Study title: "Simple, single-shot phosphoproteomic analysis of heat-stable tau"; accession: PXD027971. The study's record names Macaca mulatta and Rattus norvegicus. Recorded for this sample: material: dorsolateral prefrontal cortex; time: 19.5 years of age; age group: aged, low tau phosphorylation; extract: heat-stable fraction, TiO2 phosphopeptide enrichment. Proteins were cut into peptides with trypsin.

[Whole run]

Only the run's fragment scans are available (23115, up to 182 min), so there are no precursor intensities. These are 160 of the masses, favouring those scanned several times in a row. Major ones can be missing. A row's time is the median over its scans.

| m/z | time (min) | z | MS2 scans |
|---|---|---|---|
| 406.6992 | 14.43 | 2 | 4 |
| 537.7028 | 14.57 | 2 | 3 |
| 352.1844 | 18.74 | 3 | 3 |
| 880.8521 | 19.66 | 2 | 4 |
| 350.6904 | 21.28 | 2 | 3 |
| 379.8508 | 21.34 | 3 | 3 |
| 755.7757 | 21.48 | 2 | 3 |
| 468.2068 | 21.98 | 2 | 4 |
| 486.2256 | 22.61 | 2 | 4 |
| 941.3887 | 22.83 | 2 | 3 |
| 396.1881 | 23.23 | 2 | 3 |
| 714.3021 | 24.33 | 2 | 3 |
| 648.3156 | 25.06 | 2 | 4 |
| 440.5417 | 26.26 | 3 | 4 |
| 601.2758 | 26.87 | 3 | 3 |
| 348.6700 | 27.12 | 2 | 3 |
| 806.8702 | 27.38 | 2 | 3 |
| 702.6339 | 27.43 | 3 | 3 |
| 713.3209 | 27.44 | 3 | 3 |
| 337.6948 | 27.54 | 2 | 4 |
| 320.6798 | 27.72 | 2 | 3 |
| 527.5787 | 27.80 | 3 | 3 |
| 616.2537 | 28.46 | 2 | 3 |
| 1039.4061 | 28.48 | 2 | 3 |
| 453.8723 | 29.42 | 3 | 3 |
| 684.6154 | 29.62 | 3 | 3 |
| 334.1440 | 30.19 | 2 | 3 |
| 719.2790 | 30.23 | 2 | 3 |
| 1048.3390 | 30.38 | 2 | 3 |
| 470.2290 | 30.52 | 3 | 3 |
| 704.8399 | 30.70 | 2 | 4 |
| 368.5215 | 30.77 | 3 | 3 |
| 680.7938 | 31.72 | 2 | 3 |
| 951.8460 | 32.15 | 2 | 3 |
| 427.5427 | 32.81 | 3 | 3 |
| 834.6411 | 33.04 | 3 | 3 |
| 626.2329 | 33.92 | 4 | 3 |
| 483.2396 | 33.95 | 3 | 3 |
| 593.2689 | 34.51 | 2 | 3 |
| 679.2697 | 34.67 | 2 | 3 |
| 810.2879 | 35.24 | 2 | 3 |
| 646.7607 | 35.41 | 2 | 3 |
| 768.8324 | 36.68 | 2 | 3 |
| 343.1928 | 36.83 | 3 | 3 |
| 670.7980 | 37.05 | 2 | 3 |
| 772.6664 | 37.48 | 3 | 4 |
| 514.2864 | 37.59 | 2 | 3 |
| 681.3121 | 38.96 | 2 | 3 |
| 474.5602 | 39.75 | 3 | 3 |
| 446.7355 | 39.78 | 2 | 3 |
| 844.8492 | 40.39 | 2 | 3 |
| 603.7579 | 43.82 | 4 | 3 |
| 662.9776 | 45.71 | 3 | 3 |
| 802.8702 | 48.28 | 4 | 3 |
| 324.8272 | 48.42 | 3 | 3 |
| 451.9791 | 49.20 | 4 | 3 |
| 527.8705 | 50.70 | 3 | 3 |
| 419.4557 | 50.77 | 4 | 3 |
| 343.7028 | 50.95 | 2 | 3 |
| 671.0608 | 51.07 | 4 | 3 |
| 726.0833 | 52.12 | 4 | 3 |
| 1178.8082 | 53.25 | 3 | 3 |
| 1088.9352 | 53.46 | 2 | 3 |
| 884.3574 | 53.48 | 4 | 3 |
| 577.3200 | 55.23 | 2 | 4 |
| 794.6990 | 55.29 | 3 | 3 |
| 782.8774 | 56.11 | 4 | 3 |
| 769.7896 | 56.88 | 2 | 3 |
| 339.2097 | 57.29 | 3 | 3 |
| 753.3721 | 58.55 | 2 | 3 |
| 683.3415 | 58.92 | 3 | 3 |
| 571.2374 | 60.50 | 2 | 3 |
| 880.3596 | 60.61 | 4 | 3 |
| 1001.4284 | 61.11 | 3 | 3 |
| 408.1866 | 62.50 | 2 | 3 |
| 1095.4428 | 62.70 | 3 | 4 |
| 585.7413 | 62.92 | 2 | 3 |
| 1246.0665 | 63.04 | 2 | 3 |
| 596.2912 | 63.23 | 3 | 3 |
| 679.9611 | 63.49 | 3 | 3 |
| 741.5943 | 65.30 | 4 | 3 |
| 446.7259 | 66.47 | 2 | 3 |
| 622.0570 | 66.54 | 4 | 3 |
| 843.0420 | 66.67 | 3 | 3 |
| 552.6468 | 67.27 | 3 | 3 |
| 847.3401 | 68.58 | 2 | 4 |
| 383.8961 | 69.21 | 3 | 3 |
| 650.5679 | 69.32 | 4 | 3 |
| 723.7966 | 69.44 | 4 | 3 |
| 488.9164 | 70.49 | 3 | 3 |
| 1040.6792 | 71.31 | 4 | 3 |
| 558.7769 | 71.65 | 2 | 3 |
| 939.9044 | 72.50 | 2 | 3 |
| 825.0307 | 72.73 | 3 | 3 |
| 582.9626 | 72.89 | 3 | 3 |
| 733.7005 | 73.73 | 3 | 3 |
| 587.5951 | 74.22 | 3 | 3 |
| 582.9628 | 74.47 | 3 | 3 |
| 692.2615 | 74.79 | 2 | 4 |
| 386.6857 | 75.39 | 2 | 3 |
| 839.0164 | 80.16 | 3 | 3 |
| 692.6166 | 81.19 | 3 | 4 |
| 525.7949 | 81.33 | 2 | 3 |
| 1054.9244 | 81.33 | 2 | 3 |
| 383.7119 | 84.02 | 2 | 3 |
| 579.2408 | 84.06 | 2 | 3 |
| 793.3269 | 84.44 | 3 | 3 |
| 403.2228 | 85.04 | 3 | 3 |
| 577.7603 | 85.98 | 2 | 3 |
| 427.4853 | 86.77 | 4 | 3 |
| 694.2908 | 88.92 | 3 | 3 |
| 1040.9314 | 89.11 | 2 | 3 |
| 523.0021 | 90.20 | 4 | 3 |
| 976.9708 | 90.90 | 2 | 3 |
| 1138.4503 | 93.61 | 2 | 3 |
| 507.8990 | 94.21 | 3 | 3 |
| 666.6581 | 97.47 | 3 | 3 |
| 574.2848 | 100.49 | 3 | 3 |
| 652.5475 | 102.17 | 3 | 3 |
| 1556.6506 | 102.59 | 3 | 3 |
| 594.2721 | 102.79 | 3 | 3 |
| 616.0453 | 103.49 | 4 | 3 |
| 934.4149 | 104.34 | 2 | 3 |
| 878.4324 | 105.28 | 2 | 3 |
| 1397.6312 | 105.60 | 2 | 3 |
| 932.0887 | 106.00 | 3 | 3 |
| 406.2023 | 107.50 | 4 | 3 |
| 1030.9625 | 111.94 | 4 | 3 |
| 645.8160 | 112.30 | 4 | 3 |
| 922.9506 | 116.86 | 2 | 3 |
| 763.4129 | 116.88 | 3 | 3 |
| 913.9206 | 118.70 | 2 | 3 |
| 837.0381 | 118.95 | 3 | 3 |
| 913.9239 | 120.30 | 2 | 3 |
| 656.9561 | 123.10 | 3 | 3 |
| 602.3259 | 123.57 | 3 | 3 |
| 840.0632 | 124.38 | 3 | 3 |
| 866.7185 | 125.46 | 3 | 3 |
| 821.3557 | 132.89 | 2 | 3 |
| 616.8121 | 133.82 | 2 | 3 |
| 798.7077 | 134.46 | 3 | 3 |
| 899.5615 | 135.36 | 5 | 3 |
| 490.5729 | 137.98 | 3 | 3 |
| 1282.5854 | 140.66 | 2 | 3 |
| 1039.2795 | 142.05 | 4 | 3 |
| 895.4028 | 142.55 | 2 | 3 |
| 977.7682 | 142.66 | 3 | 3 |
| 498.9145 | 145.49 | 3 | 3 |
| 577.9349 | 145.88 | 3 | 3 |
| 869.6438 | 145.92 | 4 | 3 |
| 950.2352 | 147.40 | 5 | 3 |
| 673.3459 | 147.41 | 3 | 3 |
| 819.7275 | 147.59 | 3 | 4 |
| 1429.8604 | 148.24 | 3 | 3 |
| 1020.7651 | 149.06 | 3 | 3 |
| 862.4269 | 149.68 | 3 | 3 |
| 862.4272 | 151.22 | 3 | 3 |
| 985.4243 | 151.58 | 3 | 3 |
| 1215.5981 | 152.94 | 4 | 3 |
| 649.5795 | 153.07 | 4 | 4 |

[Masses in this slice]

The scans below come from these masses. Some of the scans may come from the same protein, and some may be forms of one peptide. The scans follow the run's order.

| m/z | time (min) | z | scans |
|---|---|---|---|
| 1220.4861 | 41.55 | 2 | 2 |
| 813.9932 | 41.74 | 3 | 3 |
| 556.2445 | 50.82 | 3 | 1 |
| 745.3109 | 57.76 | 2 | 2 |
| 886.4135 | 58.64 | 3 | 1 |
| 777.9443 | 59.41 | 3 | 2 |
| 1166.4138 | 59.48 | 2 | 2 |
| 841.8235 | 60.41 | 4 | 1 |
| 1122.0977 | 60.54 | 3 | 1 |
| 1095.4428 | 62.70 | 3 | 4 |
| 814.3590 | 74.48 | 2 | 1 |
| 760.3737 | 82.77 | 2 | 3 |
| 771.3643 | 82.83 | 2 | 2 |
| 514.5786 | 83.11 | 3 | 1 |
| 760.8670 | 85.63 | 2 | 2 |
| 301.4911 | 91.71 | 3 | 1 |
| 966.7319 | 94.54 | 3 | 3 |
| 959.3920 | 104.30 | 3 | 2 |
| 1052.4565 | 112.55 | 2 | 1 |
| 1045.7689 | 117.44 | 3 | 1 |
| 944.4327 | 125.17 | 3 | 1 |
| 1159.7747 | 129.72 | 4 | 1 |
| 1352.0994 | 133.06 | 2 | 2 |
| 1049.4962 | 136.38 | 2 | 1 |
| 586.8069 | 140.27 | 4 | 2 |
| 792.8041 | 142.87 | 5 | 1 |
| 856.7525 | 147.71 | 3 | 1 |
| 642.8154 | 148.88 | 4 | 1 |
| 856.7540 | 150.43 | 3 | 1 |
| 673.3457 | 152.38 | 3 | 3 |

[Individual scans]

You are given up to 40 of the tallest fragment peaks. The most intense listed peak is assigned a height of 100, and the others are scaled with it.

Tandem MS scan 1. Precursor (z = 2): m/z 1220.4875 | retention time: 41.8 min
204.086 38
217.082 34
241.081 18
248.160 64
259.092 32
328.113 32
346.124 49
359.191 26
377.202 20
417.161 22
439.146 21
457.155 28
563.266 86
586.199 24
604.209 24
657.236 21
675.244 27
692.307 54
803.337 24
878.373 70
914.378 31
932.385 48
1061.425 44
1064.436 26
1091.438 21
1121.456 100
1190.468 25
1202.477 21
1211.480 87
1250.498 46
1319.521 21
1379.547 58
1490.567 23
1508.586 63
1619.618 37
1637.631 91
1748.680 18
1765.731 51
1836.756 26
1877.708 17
Possible identities:
  EESEEAKEEEEGGEGEEGEETK (confidence 0.99)
Marked peaks: 1121.456 y11, 1637.631 y15, 1211.480 p-H2O++, 563.266 y5, 878.373 y8, 248.160 y2, 1508.586 y14, 1379.547 y13, 692.307 y6, 1765.731 y16, 346.124 b3, 932.385 b8, 1250.498 y12, 1061.425 b9, 1619.618 b15, 217.082 internal ES, 259.092 b2, 328.113 b3-H2O, 914.378 b8-H2O, 457.155 b4-H2O, 675.244 b6, 359.191 y3-H2O, 1836.756 y17, 1064.436 y10, 1190.468 b10, 803.337 b7, 586.199 b5-H2O, 604.209 b5, 1490.567 y14-H2O, 417.161 internal SEEA, 1319.521 b11, 1091.438 y20++, 657.236 b6-H2O, 377.202 y3, 241.081 b2-H2O, 1877.708 b17

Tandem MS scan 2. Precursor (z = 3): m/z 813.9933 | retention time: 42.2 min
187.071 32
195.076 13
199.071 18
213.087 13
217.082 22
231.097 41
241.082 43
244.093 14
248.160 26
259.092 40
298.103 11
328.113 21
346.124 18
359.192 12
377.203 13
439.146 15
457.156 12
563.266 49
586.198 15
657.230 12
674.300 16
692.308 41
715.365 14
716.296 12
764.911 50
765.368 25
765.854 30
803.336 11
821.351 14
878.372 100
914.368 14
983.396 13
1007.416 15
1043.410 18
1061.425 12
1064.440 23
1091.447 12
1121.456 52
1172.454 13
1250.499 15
The same neutral mass as scan 1, at another charge and at about the same time. Shared peaks include that scan's y3, y5, y6, y8, y10, y11, y12 and y20++.
Possible identities:
  EESEEAKEEEEGGEGEEGEETK (confidence 0.99)
Marked peaks: 878.372 y8, 1121.456 y11, 563.266 y5, 241.082 b2-H2O, 692.308 y6, 231.097 a2, 259.092 b2, 187.071 internal EG, 248.160 y2, 1064.440 y10, 217.082 internal ES, 328.113 b3-H2O, 1043.410 b9-H2O, 346.124 b3, 199.071 internal ES-H2O, 674.300 y6-H2O, 1007.416 y9, 1250.499 y12, 586.198 b5-H2O, 821.351 y7, 914.368 b8-H2O, 244.093 internal EGG, 1172.454 b10-H2O, 983.396 y18++, 377.203 y3, 657.230 b6-H2O, 1061.425 b9, 457.156 b4-H2O, 1091.447 y20++, 359.192 y3-H2O, 803.336 b7

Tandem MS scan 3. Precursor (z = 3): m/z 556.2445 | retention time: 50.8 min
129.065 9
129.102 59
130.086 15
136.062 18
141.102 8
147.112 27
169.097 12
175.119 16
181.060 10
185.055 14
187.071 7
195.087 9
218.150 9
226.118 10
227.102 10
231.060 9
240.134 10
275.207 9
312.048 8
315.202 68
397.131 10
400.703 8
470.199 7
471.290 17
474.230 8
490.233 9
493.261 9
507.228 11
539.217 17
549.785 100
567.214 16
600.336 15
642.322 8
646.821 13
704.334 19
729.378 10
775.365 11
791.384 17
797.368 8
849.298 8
Possible identities:
  ESS(+79.97)PEKEAEEGVPAK (confidence 0.80)
  ES(+79.97)SPEKEAEEGVPAK (confidence 0.15)
Too few site-determining ions to place the modification firmly.
Marked peaks (best match): 315.202 y3, 129.102 y1-H2O, 147.112 y1, 471.290 y5, 600.336 y6, 130.086 y1-NH3, 729.378 y7, 218.150 y2, 642.322 y12++, 849.298 b7-H2O

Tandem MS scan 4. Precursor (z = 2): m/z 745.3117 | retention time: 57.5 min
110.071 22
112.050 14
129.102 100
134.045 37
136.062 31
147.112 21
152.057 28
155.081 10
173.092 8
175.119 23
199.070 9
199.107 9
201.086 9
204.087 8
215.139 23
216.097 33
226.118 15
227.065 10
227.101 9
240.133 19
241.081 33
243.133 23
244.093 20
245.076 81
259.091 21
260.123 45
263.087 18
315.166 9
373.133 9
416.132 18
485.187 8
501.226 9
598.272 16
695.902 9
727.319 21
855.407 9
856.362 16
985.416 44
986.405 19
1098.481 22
Possible identities:
  GDAEKPEEELEED (confidence 0.99)
Marked peaks: 245.076 y2-H2O, 985.416 b9, 134.045 y1, 216.097 a3, 1098.481 b10, 727.319 b7, 244.093 b3, 263.087 y2, 856.362 b8, 598.272 b6, 501.226 b5, 373.133 b4, 485.187 internal PEEE

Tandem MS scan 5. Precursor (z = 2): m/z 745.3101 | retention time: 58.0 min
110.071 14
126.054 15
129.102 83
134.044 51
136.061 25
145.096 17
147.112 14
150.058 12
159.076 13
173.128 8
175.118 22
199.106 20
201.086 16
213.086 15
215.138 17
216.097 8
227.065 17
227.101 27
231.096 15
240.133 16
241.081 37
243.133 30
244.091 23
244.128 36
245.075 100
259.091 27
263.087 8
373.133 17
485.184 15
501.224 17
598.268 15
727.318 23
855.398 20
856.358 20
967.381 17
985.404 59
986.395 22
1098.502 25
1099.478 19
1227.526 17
Same precursor as scan 4. Recurring here: scan 4's b5, b6, b7, b8, b9, b10, y1 and y2.
Possible identities:
  GDAEKPEEELEED (confidence 0.99)
Marked peaks: 245.075 y2-H2O, 985.404 b9, 134.044 y1, 1098.502 b10, 727.318 b7, 244.091 b3, 856.358 b8, 1099.478 y9-H2O, 1227.526 b11, 373.133 b4, 501.224 b5, 967.381 b9-H2O, 598.268 b6, 485.184 internal PEEE, 263.087 y2, 216.097 a3

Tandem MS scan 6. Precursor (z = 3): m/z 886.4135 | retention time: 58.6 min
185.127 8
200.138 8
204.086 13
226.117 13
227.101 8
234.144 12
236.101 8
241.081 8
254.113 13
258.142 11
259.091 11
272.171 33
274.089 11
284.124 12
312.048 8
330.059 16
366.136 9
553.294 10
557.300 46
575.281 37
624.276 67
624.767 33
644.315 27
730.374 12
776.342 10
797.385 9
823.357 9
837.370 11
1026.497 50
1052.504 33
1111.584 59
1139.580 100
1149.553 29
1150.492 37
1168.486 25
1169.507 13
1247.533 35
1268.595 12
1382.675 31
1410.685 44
Possible identities:
  ATASPRPSSGNIPSSPPASGGGS(+79.97)PTSPR (confidence 0.85)
  none of these (confidence 0.15)
Marked peaks: 1139.580 b12, 624.276 y13++, 1111.584 a12, 1026.497 b11, 557.300 y5, 1410.685 b15, 575.281 y13-H3PO4++, 1150.492 y12, 1247.533 y13, 1052.504 y12-H3PO4, 272.171 y2, 1149.553 y13-H3PO4, 226.117 b3-H2O, 797.385 y9-H3PO4

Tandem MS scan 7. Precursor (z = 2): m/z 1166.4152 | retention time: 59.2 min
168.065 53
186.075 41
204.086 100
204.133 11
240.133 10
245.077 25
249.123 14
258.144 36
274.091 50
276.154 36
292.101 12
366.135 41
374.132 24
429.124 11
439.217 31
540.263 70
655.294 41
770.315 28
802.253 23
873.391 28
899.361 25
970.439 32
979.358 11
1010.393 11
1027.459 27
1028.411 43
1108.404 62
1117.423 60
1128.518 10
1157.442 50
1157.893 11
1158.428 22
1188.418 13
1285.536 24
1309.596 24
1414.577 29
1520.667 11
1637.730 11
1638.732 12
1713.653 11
Possible identities:
  EFDEDS(+79.97)DEKEEEDDTYEK (confidence 0.99)
Marked peaks: 540.263 y4, 1117.423 p-H3PO4++, 1157.442 y9, 655.294 y5, 276.154 y2, 258.144 y2-H2O, 439.217 y3, 1414.577 y11, 770.315 y6, 245.077 internal DE, 899.361 y7, 374.132 b3-H2O, 1285.536 y10, 249.123 a2, 1713.653 y14-H3PO4, 1010.393 y8-H2O, 979.358 y16-H3PO4++, 1157.893 p-NH3++

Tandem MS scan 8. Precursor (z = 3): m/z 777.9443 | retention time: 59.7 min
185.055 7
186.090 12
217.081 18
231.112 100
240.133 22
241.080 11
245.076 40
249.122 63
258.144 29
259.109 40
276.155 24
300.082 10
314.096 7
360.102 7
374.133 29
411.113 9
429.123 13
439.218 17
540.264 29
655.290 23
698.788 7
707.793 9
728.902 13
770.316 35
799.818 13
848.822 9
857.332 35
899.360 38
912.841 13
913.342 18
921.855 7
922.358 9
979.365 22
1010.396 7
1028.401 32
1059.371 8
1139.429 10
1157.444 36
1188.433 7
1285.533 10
Same neutral mass as scan 7, in a different charge state and at about the same time. Shared peaks include scan 7's y2, y3, y4, y5, y6, y7, y9 and y10.
Possible identities:
  EFDEDS(+79.97)DEKEEEDDTYEK (confidence 0.99)
Marked peaks: 249.122 a2, 259.109 b2-H2O, 245.076 internal DE, 899.360 y7, 1157.444 y9, 770.316 y6, 857.332 y14-H3PO4++, 1028.401 y8, 540.264 y4, 258.144 y2-H2O, 374.133 b3-H2O, 276.155 y2, 655.290 y5, 979.365 y16-H3PO4++, 217.081 internal DT, 439.218 y3, 799.818 y13-H3PO4++, 1285.533 y10, 1139.429 y9-H2O, 707.793 y11++, 922.358 y15-H3PO4++ iso1, 1010.396 y8-H2O, 360.102 internal DED, 698.788 y11-H2O++, 921.855 y15-H3PO4++

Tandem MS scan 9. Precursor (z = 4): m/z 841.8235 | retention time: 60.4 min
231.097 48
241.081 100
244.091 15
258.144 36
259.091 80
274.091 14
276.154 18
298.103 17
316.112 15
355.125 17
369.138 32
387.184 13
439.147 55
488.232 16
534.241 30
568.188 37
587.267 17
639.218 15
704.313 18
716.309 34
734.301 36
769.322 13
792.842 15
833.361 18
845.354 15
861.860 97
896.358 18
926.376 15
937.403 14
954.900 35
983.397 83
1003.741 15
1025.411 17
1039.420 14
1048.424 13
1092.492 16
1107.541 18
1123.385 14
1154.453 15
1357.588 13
Possible identities:
  EES(+79.97)EEAKEEEEGGEGEEGEETKEAEEEEK (confidence 0.90)
Marked peaks: 241.081 b2-H2O, 861.860 y15++, 983.397 y18++, 259.091 b2, 231.097 a2, 258.144 y2-H2O, 954.900 y17++, 716.309 y6-H2O, 534.241 y4, 833.361 y14++, 276.154 y2, 704.313 y12++, 298.103 internal EEG-H2O, 488.232 internal EETK, 1092.492 y9, 845.354 y7-H2O, 316.112 internal EEG, 244.091 internal EGG, 926.376 y16++, 937.403 y25+++, 1123.385 b9-H2O, 1039.420 y19-NH3++, 387.184 y3-H2O

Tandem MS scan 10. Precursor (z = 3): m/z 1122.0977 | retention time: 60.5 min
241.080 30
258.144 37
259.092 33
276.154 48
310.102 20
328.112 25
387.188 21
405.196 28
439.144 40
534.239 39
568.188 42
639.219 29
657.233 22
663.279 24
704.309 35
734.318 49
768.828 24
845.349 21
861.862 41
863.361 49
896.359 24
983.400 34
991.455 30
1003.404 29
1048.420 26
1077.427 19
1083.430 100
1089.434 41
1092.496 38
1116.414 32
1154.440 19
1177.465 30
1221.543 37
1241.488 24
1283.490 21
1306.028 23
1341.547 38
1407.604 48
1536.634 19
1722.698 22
The same neutral mass as scan 9, in a different charge state and at about the same time. The peaks in common include scan 9's b2, y2, y4, y9, y12++, y15++ and y18++.
Possible identities:
  EES(+79.97)EEAKEEEEGGEGEEGEETKEAEEEEK (confidence 0.99)
Marked peaks: 863.361 y7, 734.318 y6, 276.154 y2, 1407.604 y12, 1089.434 p-H3PO4+++, 861.862 y15++, 534.239 y4, 1092.496 y9, 258.144 y2-H2O, 1221.543 y10, 704.309 y12++, 983.400 y18++, 259.092 b2, 1116.414 p-NH3+++, 991.455 y8, 241.080 b2-H2O, 405.196 y3, 328.112 b3-H3PO4, 663.279 y5, 768.828 y13++, 1241.488 y22++, 1722.698 y15, 657.233 b6-H3PO4, 845.349 y7-H2O, 387.188 y3-H2O, 1536.634 y13

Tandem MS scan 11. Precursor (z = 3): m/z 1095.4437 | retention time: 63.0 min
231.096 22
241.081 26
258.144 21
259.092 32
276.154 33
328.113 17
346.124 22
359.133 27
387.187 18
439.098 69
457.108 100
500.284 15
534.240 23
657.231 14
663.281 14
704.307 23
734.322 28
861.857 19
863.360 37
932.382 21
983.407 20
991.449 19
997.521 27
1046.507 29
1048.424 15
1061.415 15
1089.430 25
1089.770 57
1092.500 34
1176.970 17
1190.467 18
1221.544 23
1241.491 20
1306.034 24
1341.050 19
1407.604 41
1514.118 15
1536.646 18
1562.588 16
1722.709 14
Compared with scan 9, the neutral mass is about 79.96 Da lighter. The peaks in common include scan 9's b2, y2, y4, y9, y12++, y15++ and y18++.
Possible identities:
  EESEEAKEEEEGGEGEEGEETKEAEEEEK (confidence 0.99)
Marked peaks: 1089.770 p-NH3+++, 1407.604 y12, 863.360 y7, 1092.500 y9, 276.154 y2, 259.092 b2, 734.322 y6, 241.081 b2-H2O, 1089.430 p-H2O+++, 534.240 y4, 704.307 y12++, 1221.544 y10, 346.124 b3, 231.096 a2, 258.144 y2-H2O, 932.382 b8, 983.407 y18++, 1241.491 y22++, 861.857 y15++, 1341.050 y24++, 991.449 y8, 1190.467 b10, 1536.646 y13, 387.187 y3-H2O, 328.113 b3-H2O, 1176.970 y21++, 1562.588 b14, 1061.415 b9, 663.281 y5, 1722.709 y15, 657.231 b6-H2O

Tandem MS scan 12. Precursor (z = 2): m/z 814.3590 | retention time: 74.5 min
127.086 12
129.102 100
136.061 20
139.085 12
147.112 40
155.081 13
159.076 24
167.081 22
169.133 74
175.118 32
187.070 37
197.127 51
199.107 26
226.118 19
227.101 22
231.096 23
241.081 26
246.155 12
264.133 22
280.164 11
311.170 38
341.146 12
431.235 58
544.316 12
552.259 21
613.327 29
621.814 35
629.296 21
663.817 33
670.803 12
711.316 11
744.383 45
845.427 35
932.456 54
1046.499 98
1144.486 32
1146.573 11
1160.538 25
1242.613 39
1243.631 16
Possible identities:
  GETPVNSTMS(+79.97)IGQAR (confidence 0.98)
Marked peaks: 1046.499 y10-H3PO4, 169.133 internal PV-CO, 431.235 y4, 932.456 y9-H3PO4, 197.127 internal PV, 744.383 y7-H3PO4, 1242.613 y12-H3PO4, 311.170 internal PVN, 187.070 b2, 845.427 y8-H3PO4, 621.814 y12-H3PO4++, 1144.486 y10, 175.118 y1, 199.107 internal TP, 159.076 a2, 231.096 internal ET, 246.155 y2, 544.316 y5, 670.803 y12++, 711.316 y6

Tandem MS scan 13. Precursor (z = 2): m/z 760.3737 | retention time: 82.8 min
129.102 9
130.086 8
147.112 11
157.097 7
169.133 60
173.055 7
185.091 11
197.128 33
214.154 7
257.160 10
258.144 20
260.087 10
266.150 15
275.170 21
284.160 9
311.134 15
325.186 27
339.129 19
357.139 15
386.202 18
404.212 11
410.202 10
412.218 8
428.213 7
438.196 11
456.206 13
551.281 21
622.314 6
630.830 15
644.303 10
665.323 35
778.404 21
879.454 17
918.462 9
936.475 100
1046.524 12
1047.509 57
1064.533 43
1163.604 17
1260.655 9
Possible identities:
  GDSPVQGTINFEQK (confidence 0.99)
Marked peaks: 936.475 y8, 169.133 internal PV-CO, 1047.509 y9-NH3, 1064.533 y9, 665.323 y5, 197.128 internal PV, 325.186 internal PVQ, 551.281 y4, 275.170 y2, 778.404 y6, 258.144 y2-NH3, 339.129 b4-H2O, 386.202 y3-H2O, 1163.604 y10, 879.454 y7, 266.150 internal SPV-H2O, 357.139 b4, 630.830 y11++, 456.206 b5, 1046.524 y9-H2O, 404.212 y3, 438.196 b5-H2O, 147.112 y1, 185.091 internal SP, 257.160 y2-H2O, 260.087 b3, 284.160 internal SPV, 918.462 y8-H2O, 129.102 y1-H2O, 1260.655 y11, 412.218 internal SPVQ, 130.086 y1-NH3, 173.055 b2, 157.097 internal SP-CO, 428.213 a5, 622.314 y11-NH3++

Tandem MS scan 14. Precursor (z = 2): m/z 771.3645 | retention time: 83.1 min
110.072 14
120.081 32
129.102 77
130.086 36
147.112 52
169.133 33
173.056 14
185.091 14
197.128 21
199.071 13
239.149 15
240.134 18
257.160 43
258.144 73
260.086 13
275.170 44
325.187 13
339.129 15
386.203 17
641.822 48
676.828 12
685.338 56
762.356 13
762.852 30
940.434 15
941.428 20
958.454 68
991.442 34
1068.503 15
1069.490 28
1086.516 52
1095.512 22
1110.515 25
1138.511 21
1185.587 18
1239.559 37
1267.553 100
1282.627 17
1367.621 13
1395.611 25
Possible identities: no confident match

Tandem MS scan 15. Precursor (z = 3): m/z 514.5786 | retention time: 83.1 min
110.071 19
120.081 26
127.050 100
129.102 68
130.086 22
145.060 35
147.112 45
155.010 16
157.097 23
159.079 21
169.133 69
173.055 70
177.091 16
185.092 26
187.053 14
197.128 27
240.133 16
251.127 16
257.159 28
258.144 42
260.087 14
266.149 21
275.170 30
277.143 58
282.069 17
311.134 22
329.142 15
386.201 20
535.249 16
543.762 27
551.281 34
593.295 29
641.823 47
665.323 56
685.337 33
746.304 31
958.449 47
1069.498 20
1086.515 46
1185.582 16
Possible identities: unidentified

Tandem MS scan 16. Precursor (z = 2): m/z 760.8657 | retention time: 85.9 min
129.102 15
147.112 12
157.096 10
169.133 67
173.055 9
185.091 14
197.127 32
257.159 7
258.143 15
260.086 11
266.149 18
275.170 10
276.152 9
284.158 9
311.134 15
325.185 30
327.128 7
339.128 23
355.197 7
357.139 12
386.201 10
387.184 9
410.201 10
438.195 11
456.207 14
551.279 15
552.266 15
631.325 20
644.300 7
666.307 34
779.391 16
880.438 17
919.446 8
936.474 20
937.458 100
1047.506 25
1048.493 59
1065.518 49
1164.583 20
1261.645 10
Compared with scan 13, this peptide measures about 0.98 Da heavier. Shared peaks include scan 13's b2, b3, b4, b5, y1, y2 and y4. Shifted by that mass: that scan's y5 to 666.307, y6 to 779.391, y7 to 880.438, y8 to 937.458, y9 to 1065.518.
Possible identities:
  GDSPVQGTIN(+0.98)FEQK (confidence 0.98)
Marked peaks: 937.458 y8, 169.133 internal PV-CO, 1048.493 y9-NH3, 1065.518 y9, 666.307 y5, 197.127 internal PV, 325.185 internal PVQ, 1047.506 y9-H2O, 339.128 b4-H2O, 1164.583 y10, 631.325 y11++, 266.149 internal SPV-H2O, 880.438 y7, 779.391 y6, 258.143 y2-NH3, 129.102 y1-H2O, 551.279 y4, 185.091 internal SP, 456.207 b5, 357.139 b4, 147.112 y1, 438.195 b5-H2O, 260.086 b3, 386.201 y3-H2O, 275.170 y2, 157.096 internal SP-CO, 1261.645 y11, 284.158 internal SPV, 173.055 b2, 387.184 y3-NH3, 919.446 y8-H2O, 257.159 y2-H2O

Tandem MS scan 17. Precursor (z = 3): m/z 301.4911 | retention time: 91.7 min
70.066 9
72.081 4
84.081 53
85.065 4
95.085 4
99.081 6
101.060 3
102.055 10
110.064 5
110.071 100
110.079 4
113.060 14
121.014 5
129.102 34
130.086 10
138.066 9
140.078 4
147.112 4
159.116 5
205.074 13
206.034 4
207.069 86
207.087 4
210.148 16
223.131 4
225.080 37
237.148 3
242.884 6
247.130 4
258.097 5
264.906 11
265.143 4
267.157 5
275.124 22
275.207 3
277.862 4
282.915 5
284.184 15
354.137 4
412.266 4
Possible identities:
  HHSEHKK (confidence 0.95)
Marked peaks: 110.071 imm. H, 84.081 imm. K-NH3, 129.102 y1-H2O, 275.124 b2, 130.086 y1-NH3, 102.055 imm. E, 138.066 b2++, 147.112 y1, 247.130 a2, 354.137 internal HSE, 412.266 y3, 275.207 y2

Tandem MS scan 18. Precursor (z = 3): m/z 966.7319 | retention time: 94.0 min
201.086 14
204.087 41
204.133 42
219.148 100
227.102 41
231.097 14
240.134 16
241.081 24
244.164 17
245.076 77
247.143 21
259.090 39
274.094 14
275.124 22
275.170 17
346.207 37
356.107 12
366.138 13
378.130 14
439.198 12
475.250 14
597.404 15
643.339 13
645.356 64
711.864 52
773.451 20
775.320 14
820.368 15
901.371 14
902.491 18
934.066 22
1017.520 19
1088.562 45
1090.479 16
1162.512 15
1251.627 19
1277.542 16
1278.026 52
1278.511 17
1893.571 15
Possible identities:
  VFDDES(+79.97)DEKEDEEYADEKGLEAAGK (confidence 0.99)
Marked peaks: 219.148 a2, 245.076 internal DE, 645.356 y7, 1088.562 y11, 204.133 y2, 259.090 internal EE, 346.207 y4, 241.081 internal EE-H2O, 934.066 p-H3PO4+++, 247.143 b2, 773.451 y8, 1017.520 y10, 1251.627 y12, 902.491 y9, 275.170 y3, 1162.512 y21-H3PO4++, 231.097 internal EE-CO, 201.086 internal EA, 475.250 y5, 378.130 internal FDD

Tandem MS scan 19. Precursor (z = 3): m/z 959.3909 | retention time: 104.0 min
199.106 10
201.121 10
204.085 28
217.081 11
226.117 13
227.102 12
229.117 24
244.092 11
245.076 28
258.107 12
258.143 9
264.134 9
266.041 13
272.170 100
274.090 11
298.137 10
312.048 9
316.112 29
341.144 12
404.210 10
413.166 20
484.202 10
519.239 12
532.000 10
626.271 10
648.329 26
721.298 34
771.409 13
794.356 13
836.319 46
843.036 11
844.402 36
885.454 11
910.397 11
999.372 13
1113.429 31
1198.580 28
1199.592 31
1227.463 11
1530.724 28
Possible identities:
  VEMMSEAALN(+0.98)GNGDDLNNYDSDDQEK via the M+1 peak (confidence 0.40)
  VEMMSEAALNGN(+0.98)GDDLNNYDSDDQEK via the M+1 peak (confidence 0.35)
  VEMMSEAALNGNGDDLNNYDSDDQEK via the M+2 peak (confidence 0.10)
Either deamidation, or the instrument picked a heavier isotope.
Marked peaks (best match): 836.319 y7, 721.298 y6, 1113.429 y9, 229.117 b2, 999.372 y8, 519.239 y4, 1227.463 y10, 404.210 y3, 201.121 a2, 258.143 y2-H2O

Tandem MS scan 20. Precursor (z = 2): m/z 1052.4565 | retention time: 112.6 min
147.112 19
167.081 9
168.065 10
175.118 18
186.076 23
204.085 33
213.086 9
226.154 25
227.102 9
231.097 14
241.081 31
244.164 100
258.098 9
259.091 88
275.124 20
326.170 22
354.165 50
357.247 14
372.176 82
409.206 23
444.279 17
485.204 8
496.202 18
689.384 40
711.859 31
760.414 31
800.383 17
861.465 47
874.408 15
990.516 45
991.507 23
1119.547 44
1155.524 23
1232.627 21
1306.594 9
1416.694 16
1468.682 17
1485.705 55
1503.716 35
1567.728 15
Possible identities:
  EELMSS(+79.97)DLEETAGSTSLPK (confidence 0.85)
  EELMS(+79.97)SDLEETAGSTSLPK (confidence 0.15)
Too few site-determining ions to place the modification firmly.
Marked peaks (best match): 244.164 y2, 259.091 b2, 372.176 b3, 354.165 b3-H2O, 861.465 y9, 990.516 y10, 1119.547 y11, 689.384 y7, 1503.716 y15-H3PO4, 241.081 b2-H2O, 760.414 y8, 226.154 y2-H2O, 1232.627 y12, 147.112 y1, 444.279 y4, 1416.694 y14-H3PO4, 231.097 a2, 357.247 y3, 485.204 b4-H2O

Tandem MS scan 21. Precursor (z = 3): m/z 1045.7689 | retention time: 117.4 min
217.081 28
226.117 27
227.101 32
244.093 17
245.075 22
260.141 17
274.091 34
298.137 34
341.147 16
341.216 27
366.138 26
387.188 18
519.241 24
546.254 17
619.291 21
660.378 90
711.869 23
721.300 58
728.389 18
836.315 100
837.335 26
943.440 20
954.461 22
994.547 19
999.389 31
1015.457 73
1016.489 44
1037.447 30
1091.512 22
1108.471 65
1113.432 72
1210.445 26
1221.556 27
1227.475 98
Possible identities:
  MKVEMMSEAALNGN(+0.98)GDDLNNYDSDDQEK via the M+1 peak (confidence 0.45)
  MKVEMMSEAALN(+0.98)GNGDDLNNYDSDDQEK via the M+1 peak (confidence 0.30)
  MKVEMMSEAALNGNGDDLNNYDSDDQEK via the M+2 peak (confidence 0.15)
Either deamidation, or the instrument picked a heavier isotope.
Marked peaks (best match): 836.315 y7, 1227.475 y10, 1113.432 y9, 1108.471 b10, 721.300 y6, 999.389 y8, 1037.447 b9, 217.081 internal SE, 1221.556 b11, 1210.445 y10-NH3, 519.241 y4, 619.291 b5, 387.188 y3-NH3, 260.141 b2, 244.093 internal DQ

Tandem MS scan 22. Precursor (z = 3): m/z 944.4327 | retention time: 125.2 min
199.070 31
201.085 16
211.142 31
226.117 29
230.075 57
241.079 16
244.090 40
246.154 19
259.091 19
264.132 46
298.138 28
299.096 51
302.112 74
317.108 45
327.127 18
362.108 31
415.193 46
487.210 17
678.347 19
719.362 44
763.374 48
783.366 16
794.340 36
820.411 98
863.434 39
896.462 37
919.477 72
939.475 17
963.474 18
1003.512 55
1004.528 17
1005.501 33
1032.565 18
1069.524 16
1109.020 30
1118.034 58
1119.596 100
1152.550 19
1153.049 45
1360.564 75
Possible identities:
  DNSIS(+79.97)PESDVDTASTISLVTGETERK (confidence 0.60)
  DNSISPESDVDTAS(+79.97)TISLVTGETERK (confidence 0.10)
  DNSISPES(+79.97)DVDTASTISLVTGETERK (confidence 0.05)
  none of these (confidence 0.25)
Too few site-determining ions to place the modification firmly.
Marked peaks (best match): 1119.596 y10, 820.411 y7, 919.477 y8, 1118.034 y21++, 230.075 b2, 299.096 b3-H2O, 317.108 b3, 1153.049 y22-H3PO4++ iso1, 719.362 y6, 1109.020 y21-H2O++, 1152.550 y22-H3PO4++, 1032.565 y9, 1069.524 y20++

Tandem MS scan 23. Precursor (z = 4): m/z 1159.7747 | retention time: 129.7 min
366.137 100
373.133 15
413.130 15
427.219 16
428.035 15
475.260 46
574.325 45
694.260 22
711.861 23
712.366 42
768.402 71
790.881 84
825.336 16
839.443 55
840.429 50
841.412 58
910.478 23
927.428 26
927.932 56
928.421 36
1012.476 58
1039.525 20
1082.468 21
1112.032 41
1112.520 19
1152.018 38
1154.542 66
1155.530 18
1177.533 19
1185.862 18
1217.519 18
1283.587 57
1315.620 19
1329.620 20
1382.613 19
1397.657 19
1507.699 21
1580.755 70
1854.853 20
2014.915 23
Possible identities: no peptide assigned

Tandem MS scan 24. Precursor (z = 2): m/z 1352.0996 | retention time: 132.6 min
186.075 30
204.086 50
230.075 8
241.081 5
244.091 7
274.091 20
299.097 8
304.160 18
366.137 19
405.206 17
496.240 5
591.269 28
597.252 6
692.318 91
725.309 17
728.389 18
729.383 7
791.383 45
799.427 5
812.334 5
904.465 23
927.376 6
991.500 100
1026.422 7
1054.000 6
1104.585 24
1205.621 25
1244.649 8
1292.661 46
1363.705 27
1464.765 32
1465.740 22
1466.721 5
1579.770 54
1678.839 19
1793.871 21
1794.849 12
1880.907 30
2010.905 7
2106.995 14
Possible identities:
  DNSIS(+79.97)PESDVDTASTISLVTGETER (confidence 0.70)
  DNS(+79.97)ISPESDVDTASTISLVTGETER (confidence 0.30)
Too few site-determining ions to place the modification firmly.
Marked peaks (best match): 991.500 y9, 692.318 y6, 1579.770 y15, 1292.661 y12, 791.383 y7, 1880.907 y18, 591.269 y5, 1363.705 y13, 1205.621 y11, 1104.585 y10, 904.465 y8, 1793.871 y17, 1678.839 y16, 304.160 y2, 725.309 b7-H3PO4, 405.206 y3, 2106.995 y20, 299.097 b3-H2O, 230.075 b2, 1026.422 b10-H3PO4, 1054.000 y20++, 812.334 b8-H3PO4

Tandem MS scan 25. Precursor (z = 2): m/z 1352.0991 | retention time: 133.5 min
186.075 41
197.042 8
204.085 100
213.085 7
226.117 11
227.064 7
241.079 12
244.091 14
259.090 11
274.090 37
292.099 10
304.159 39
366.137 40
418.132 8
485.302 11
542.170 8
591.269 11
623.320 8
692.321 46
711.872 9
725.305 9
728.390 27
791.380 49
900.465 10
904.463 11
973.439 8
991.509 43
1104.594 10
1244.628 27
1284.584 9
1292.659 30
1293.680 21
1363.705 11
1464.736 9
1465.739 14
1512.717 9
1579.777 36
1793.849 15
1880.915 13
Possible identities:
  DNSIS(+79.97)PESDVDTASTISLVTGETER (confidence 0.75)
  DNS(+79.97)ISPESDVDTASTISLVTGETER (confidence 0.25)
Too few site-determining ions to place the modification firmly.
Marked peaks (best match): 791.380 y7, 692.321 y6, 991.509 y9, 304.159 y2, 1579.777 y15, 1292.659 y12, 1793.849 y17, 1465.739 y14 iso1, 1880.915 y18, 591.269 y5, 1363.705 y13, 904.463 y8, 1104.594 y10, 1464.736 y14, 725.305 b7-H3PO4

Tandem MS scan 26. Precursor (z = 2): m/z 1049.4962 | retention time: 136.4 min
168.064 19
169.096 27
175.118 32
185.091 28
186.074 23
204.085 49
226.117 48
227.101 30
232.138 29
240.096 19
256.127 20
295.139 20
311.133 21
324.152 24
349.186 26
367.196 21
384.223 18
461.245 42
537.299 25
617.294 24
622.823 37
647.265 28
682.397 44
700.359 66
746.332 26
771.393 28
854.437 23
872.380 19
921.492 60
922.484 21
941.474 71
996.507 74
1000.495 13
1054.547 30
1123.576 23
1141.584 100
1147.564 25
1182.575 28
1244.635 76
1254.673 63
Possible identities:
  VSFEDS(+79.97)VISLSGDHSIIGR (confidence 0.55)
  VS(+79.97)FEDSVISLSGDHSIIGR (confidence 0.40)
Too few site-determining ions to place the modification firmly.
Marked peaks (best match): 1141.584 y11, 941.474 y9, 1254.673 y12, 682.397 y6, 175.118 y1, 1054.547 y10, 232.138 y2, 647.265 b6-H3PO4, 169.096 b2-H2O, 746.332 b7-H3PO4, 1123.576 y11-H2O, 854.437 y8, 1000.495 p-H3PO4++

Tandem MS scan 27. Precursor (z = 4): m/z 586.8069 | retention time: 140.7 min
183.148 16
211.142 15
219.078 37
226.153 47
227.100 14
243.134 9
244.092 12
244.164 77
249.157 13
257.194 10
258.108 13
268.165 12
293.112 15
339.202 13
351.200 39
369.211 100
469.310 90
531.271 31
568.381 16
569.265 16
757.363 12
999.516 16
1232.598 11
Possible identities:
  KKNEELEQLYEDQEVPKPK (confidence 0.90)
Marked peaks: 469.310 y4, 244.164 y2, 226.153 y2-H2O, 568.381 y5, 999.516 b8, 1232.598 y10, 257.194 b2

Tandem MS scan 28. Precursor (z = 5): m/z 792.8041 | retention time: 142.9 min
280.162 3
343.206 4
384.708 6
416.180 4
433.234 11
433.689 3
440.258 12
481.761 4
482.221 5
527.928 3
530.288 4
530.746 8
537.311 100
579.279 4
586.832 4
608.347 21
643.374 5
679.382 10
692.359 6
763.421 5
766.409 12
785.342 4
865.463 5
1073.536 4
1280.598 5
Possible identities:
  GS(+79.97)PPRPPPPPPLLGTVSSPSSSPTHLWTGEVSAAPPPAR via the M+1 peak (confidence 0.90)
Marked peaks: 537.311 y5, 608.347 y6, 440.258 y4, 766.409 y8, 433.234 b9-H3PO4++, 679.382 y7, 530.746 b10++, 692.359 b13++, 384.708 b8-H3PO4++, 865.463 b9-H3PO4, 643.374 b13-H3PO4++, 482.221 b9++, 586.832 b12-H3PO4++, 579.279 b11++, 481.761 b10-H3PO4++, 530.288 b11-H3PO4++, 343.206 y3, 433.689 b8++

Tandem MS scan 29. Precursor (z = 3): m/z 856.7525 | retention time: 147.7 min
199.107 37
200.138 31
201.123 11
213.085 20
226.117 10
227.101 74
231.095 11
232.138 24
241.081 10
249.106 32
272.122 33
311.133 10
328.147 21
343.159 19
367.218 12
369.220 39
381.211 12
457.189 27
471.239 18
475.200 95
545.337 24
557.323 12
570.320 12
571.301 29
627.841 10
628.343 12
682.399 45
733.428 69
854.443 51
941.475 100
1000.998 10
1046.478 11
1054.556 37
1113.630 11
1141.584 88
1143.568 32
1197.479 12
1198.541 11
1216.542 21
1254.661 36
Possible identities:
  DGVAKVS(+79.97)FEDSVISLSGDHSIIGR (confidence 0.80)
  DGVAKVSFEDS(+79.97)VISLSGDHSIIGR (confidence 0.10)
Too few site-determining ions to place the modification firmly.
Marked peaks (best match): 941.475 y9, 1141.584 y11, 854.443 y8, 682.399 y6, 1054.556 y10, 1254.661 y12, 272.122 b3, 200.138 internal AK, 571.301 y11++, 232.138 y2, 545.337 y5, 343.159 b4, 471.239 y9++, 1197.479 b11-H2O, 570.320 b6, 628.343 y12++ iso1, 201.123 internal IS, 627.841 y12++

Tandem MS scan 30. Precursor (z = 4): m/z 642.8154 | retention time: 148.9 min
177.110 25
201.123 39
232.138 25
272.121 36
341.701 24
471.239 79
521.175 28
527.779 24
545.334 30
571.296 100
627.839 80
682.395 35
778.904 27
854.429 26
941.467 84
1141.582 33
Possible identities:
  DGVAKVS(+79.97)FEDSVISLSGDHSIIGR (confidence 0.65)
  DGVAKVSFEDS(+79.97)VISLSGDHSIIGR (confidence 0.25)
Too few site-determining ions to place the modification firmly.
Marked peaks (best match): 571.296 y11++, 941.467 y9, 627.839 y12++, 471.239 y9++, 201.123 internal IS, 272.121 b3, 682.395 y6, 1141.582 y11, 545.334 y5, 854.429 y8, 232.138 y2, 341.701 y6++, 527.779 y10++

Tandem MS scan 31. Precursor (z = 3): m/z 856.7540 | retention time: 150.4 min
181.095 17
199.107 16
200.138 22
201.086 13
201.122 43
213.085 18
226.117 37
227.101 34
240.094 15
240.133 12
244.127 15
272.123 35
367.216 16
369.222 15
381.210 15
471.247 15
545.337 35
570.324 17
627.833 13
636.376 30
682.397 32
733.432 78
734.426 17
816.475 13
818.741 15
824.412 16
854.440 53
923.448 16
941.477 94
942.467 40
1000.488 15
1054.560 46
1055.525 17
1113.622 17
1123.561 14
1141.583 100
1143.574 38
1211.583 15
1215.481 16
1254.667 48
Possible identities:
  DGVAKVS(+79.97)FEDSVISLSGDHSIIGR (confidence 0.75)
  DGVAKVSFEDS(+79.97)VISLSGDHSIIGR (confidence 0.15)
Too few site-determining ions to place the modification firmly.
Marked peaks (best match): 1141.583 y11, 941.477 y9, 854.440 y8, 1254.667 y12, 1054.560 y10, 201.122 internal IS, 272.123 b3, 545.337 y5, 682.397 y6, 200.138 internal AK, 570.324 b6, 923.448 y9-H2O, 1215.481 b11, 471.247 y9++, 244.127 a3, 1000.488 y19-H3PO4++, 1123.561 y11-H2O, 627.833 y12++

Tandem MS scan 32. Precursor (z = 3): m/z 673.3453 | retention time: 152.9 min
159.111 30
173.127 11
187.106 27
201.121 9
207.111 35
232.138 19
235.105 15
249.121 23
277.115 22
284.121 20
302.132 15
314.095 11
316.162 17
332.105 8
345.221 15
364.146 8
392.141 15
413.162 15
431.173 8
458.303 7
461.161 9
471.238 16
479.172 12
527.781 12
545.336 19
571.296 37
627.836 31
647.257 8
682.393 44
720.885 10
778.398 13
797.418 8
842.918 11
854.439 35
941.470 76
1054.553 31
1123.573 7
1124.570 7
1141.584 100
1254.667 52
Possible identities:
  VSFEDSVISLSGDHSIIGR (confidence 0.99)
Marked peaks: 1141.584 y11, 941.470 y9, 1254.667 y12, 682.393 y6, 571.296 y11++, 207.111 internal SF-CO, 854.439 y8, 627.836 y12++, 1054.553 y10, 159.111 a2, 187.106 b2, 249.121 internal FE-CO, 277.115 internal FE, 284.121 internal DSV-H2O, 232.138 y2, 545.336 y5, 316.162 b3-H2O, 471.238 y9++, 345.221 y3, 392.141 internal FED, 235.105 internal SF, 302.132 internal DSV, 778.398 y15++, 479.172 internal SFED, 527.781 y10++, 842.918 y16++, 314.095 internal EDS-H2O, 173.127 internal IS-CO, 720.885 y14++, 201.121 internal IS, 332.105 internal EDS, 431.173 internal EDSV, 797.418 y7, 647.257 b6-H2O, 364.146 internal SFE, 1124.570 y11-H2O iso1, 1123.573 y11-H2O, 458.303 y4

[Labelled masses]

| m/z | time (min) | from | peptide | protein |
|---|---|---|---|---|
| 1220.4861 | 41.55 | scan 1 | EESEEAKEEEEGGEGEEGEETK | NEFL |
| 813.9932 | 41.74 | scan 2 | EESEEAKEEEEGGEGEEGEETK | NEFL |
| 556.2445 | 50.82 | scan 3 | ESS(+79.97)PEKEAEEGVPAK (site uncertain) | 17S U2 SnRNP complex component HTATSF1 (A0A8J8XPK0) |
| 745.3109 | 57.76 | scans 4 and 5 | GDAEKPEEELEED | TOMM22 |
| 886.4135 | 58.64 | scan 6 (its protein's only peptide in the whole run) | ATASPRPSSGNIPSSPPASGGGS(+79.97)PTSPR | BIN2 (rests on one peptide) |
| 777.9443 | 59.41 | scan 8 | EFDEDS(+79.97)DEKEEEDDTYEK | 17S U2 SnRNP complex component HTATSF1 (A0A8J8XPK0) |
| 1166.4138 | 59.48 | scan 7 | EFDEDS(+79.97)DEKEEEDDTYEK | 17S U2 SnRNP complex component HTATSF1 (A0A8J8XPK0) |
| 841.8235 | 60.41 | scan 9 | EES(+79.97)EEAKEEEEGGEGEEGEETKEAEEEEK | NEFL |
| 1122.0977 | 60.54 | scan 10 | EES(+79.97)EEAKEEEEGGEGEEGEETKEAEEEEK | NEFL |
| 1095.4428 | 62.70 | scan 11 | EESEEAKEEEEGGEGEEGEETKEAEEEEK | NEFL |
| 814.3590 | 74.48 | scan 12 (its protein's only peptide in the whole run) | GETPVNSTMS(+79.97)IGQAR | GNG3 (rests on one peptide) |
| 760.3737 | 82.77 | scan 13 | GDSPVQGTINFEQK | SOD1 |
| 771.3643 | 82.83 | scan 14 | not assigned | - |
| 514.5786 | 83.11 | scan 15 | not assigned | - |
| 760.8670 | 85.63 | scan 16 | GDSPVQGTIN(+0.98)FEQK | SOD1 |
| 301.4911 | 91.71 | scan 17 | HHSEHKK | CEP170 |
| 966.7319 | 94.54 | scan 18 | VFDDES(+79.97)DEKEDEEYADEKGLEAAGK | 17S U2 SnRNP complex component HTATSF1 (A0A8J8XPK0) |
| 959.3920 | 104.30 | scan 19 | VEMMSEAALN(+0.98)GNGDDLNNYDSDDQEK via the M+1 peak (uncertain) | CLIP1 |
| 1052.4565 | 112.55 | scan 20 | EELMSS(+79.97)DLEETAGSTSLPK (site uncertain) | NOP56 |
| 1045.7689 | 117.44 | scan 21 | MKVEMMSEAALNGN(+0.98)GDDLNNYDSDDQEK via the M+1 peak (uncertain) | CLIP1 |
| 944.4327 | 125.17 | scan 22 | DNSIS(+79.97)PESDVDTASTISLVTGETERK (uncertain) | CEP170, if the peptide is right |
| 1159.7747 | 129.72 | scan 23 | not assigned | - |
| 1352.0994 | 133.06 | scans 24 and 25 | DNSIS(+79.97)PESDVDTASTISLVTGETER (site uncertain) | CEP170 |
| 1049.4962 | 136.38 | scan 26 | VSFEDS(+79.97)VISLSGDHSIIGR (site uncertain) | SOD1 |
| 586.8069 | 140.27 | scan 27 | KKNEELEQLYEDQEVPKPK | PNPO |
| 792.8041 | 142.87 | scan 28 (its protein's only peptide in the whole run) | GS(+79.97)PPRPPPPPPLLGTVSSPSSSPTHLWTGEVSAAPPPAR via the M+1 peak | FAM117B (rests on one peptide) |
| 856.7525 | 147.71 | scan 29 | DGVAKVS(+79.97)FEDSVISLSGDHSIIGR (site uncertain) | SOD1 |
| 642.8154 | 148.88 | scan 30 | DGVAKVS(+79.97)FEDSVISLSGDHSIIGR (site uncertain) | SOD1 |
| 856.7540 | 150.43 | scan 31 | DGVAKVS(+79.97)FEDSVISLSGDHSIIGR (site uncertain) | SOD1 |
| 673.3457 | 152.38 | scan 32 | VSFEDSVISLSGDHSIIGR | SOD1 |

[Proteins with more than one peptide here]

- Scans 1, 2, 9, 10 and 11: 2 peptides of Neurofilament light polypeptide (NEFL, F7ED68). These scans cover residues 500-528 of its 543 residues.
- Scans 3, 7, 8 and 18: 3 peptides of 17S U2 SnRNP complex component HTATSF1 (EGK_20983, A0A8J8XPK0). These scans cover residues 451-465 and 619-661 of its 754 residues.
- Scans 13, 16, 26, 29, 30, 31 and 32: 3 peptides of Superoxide dismutase [Cu-Zn] (SOD1, Q8HXQ0). These scans cover residues 11-24 and 93-116 of its 154 residues.
- Scans 17, 24 and 25: 2 peptides of Centrosomal protein of 170 kDa (CEP170, H9G2K0). These scans cover residues 403-409 and 926-950 of its 1594 residues. Scan 22 may belong here too.
- Scans 19 and 21: 2 peptides of CAP-Gly domain-containing linker protein 1 isoform a (CLIP1, H9FY73). These scans cover residues 1333-1360 of its 1429 residues.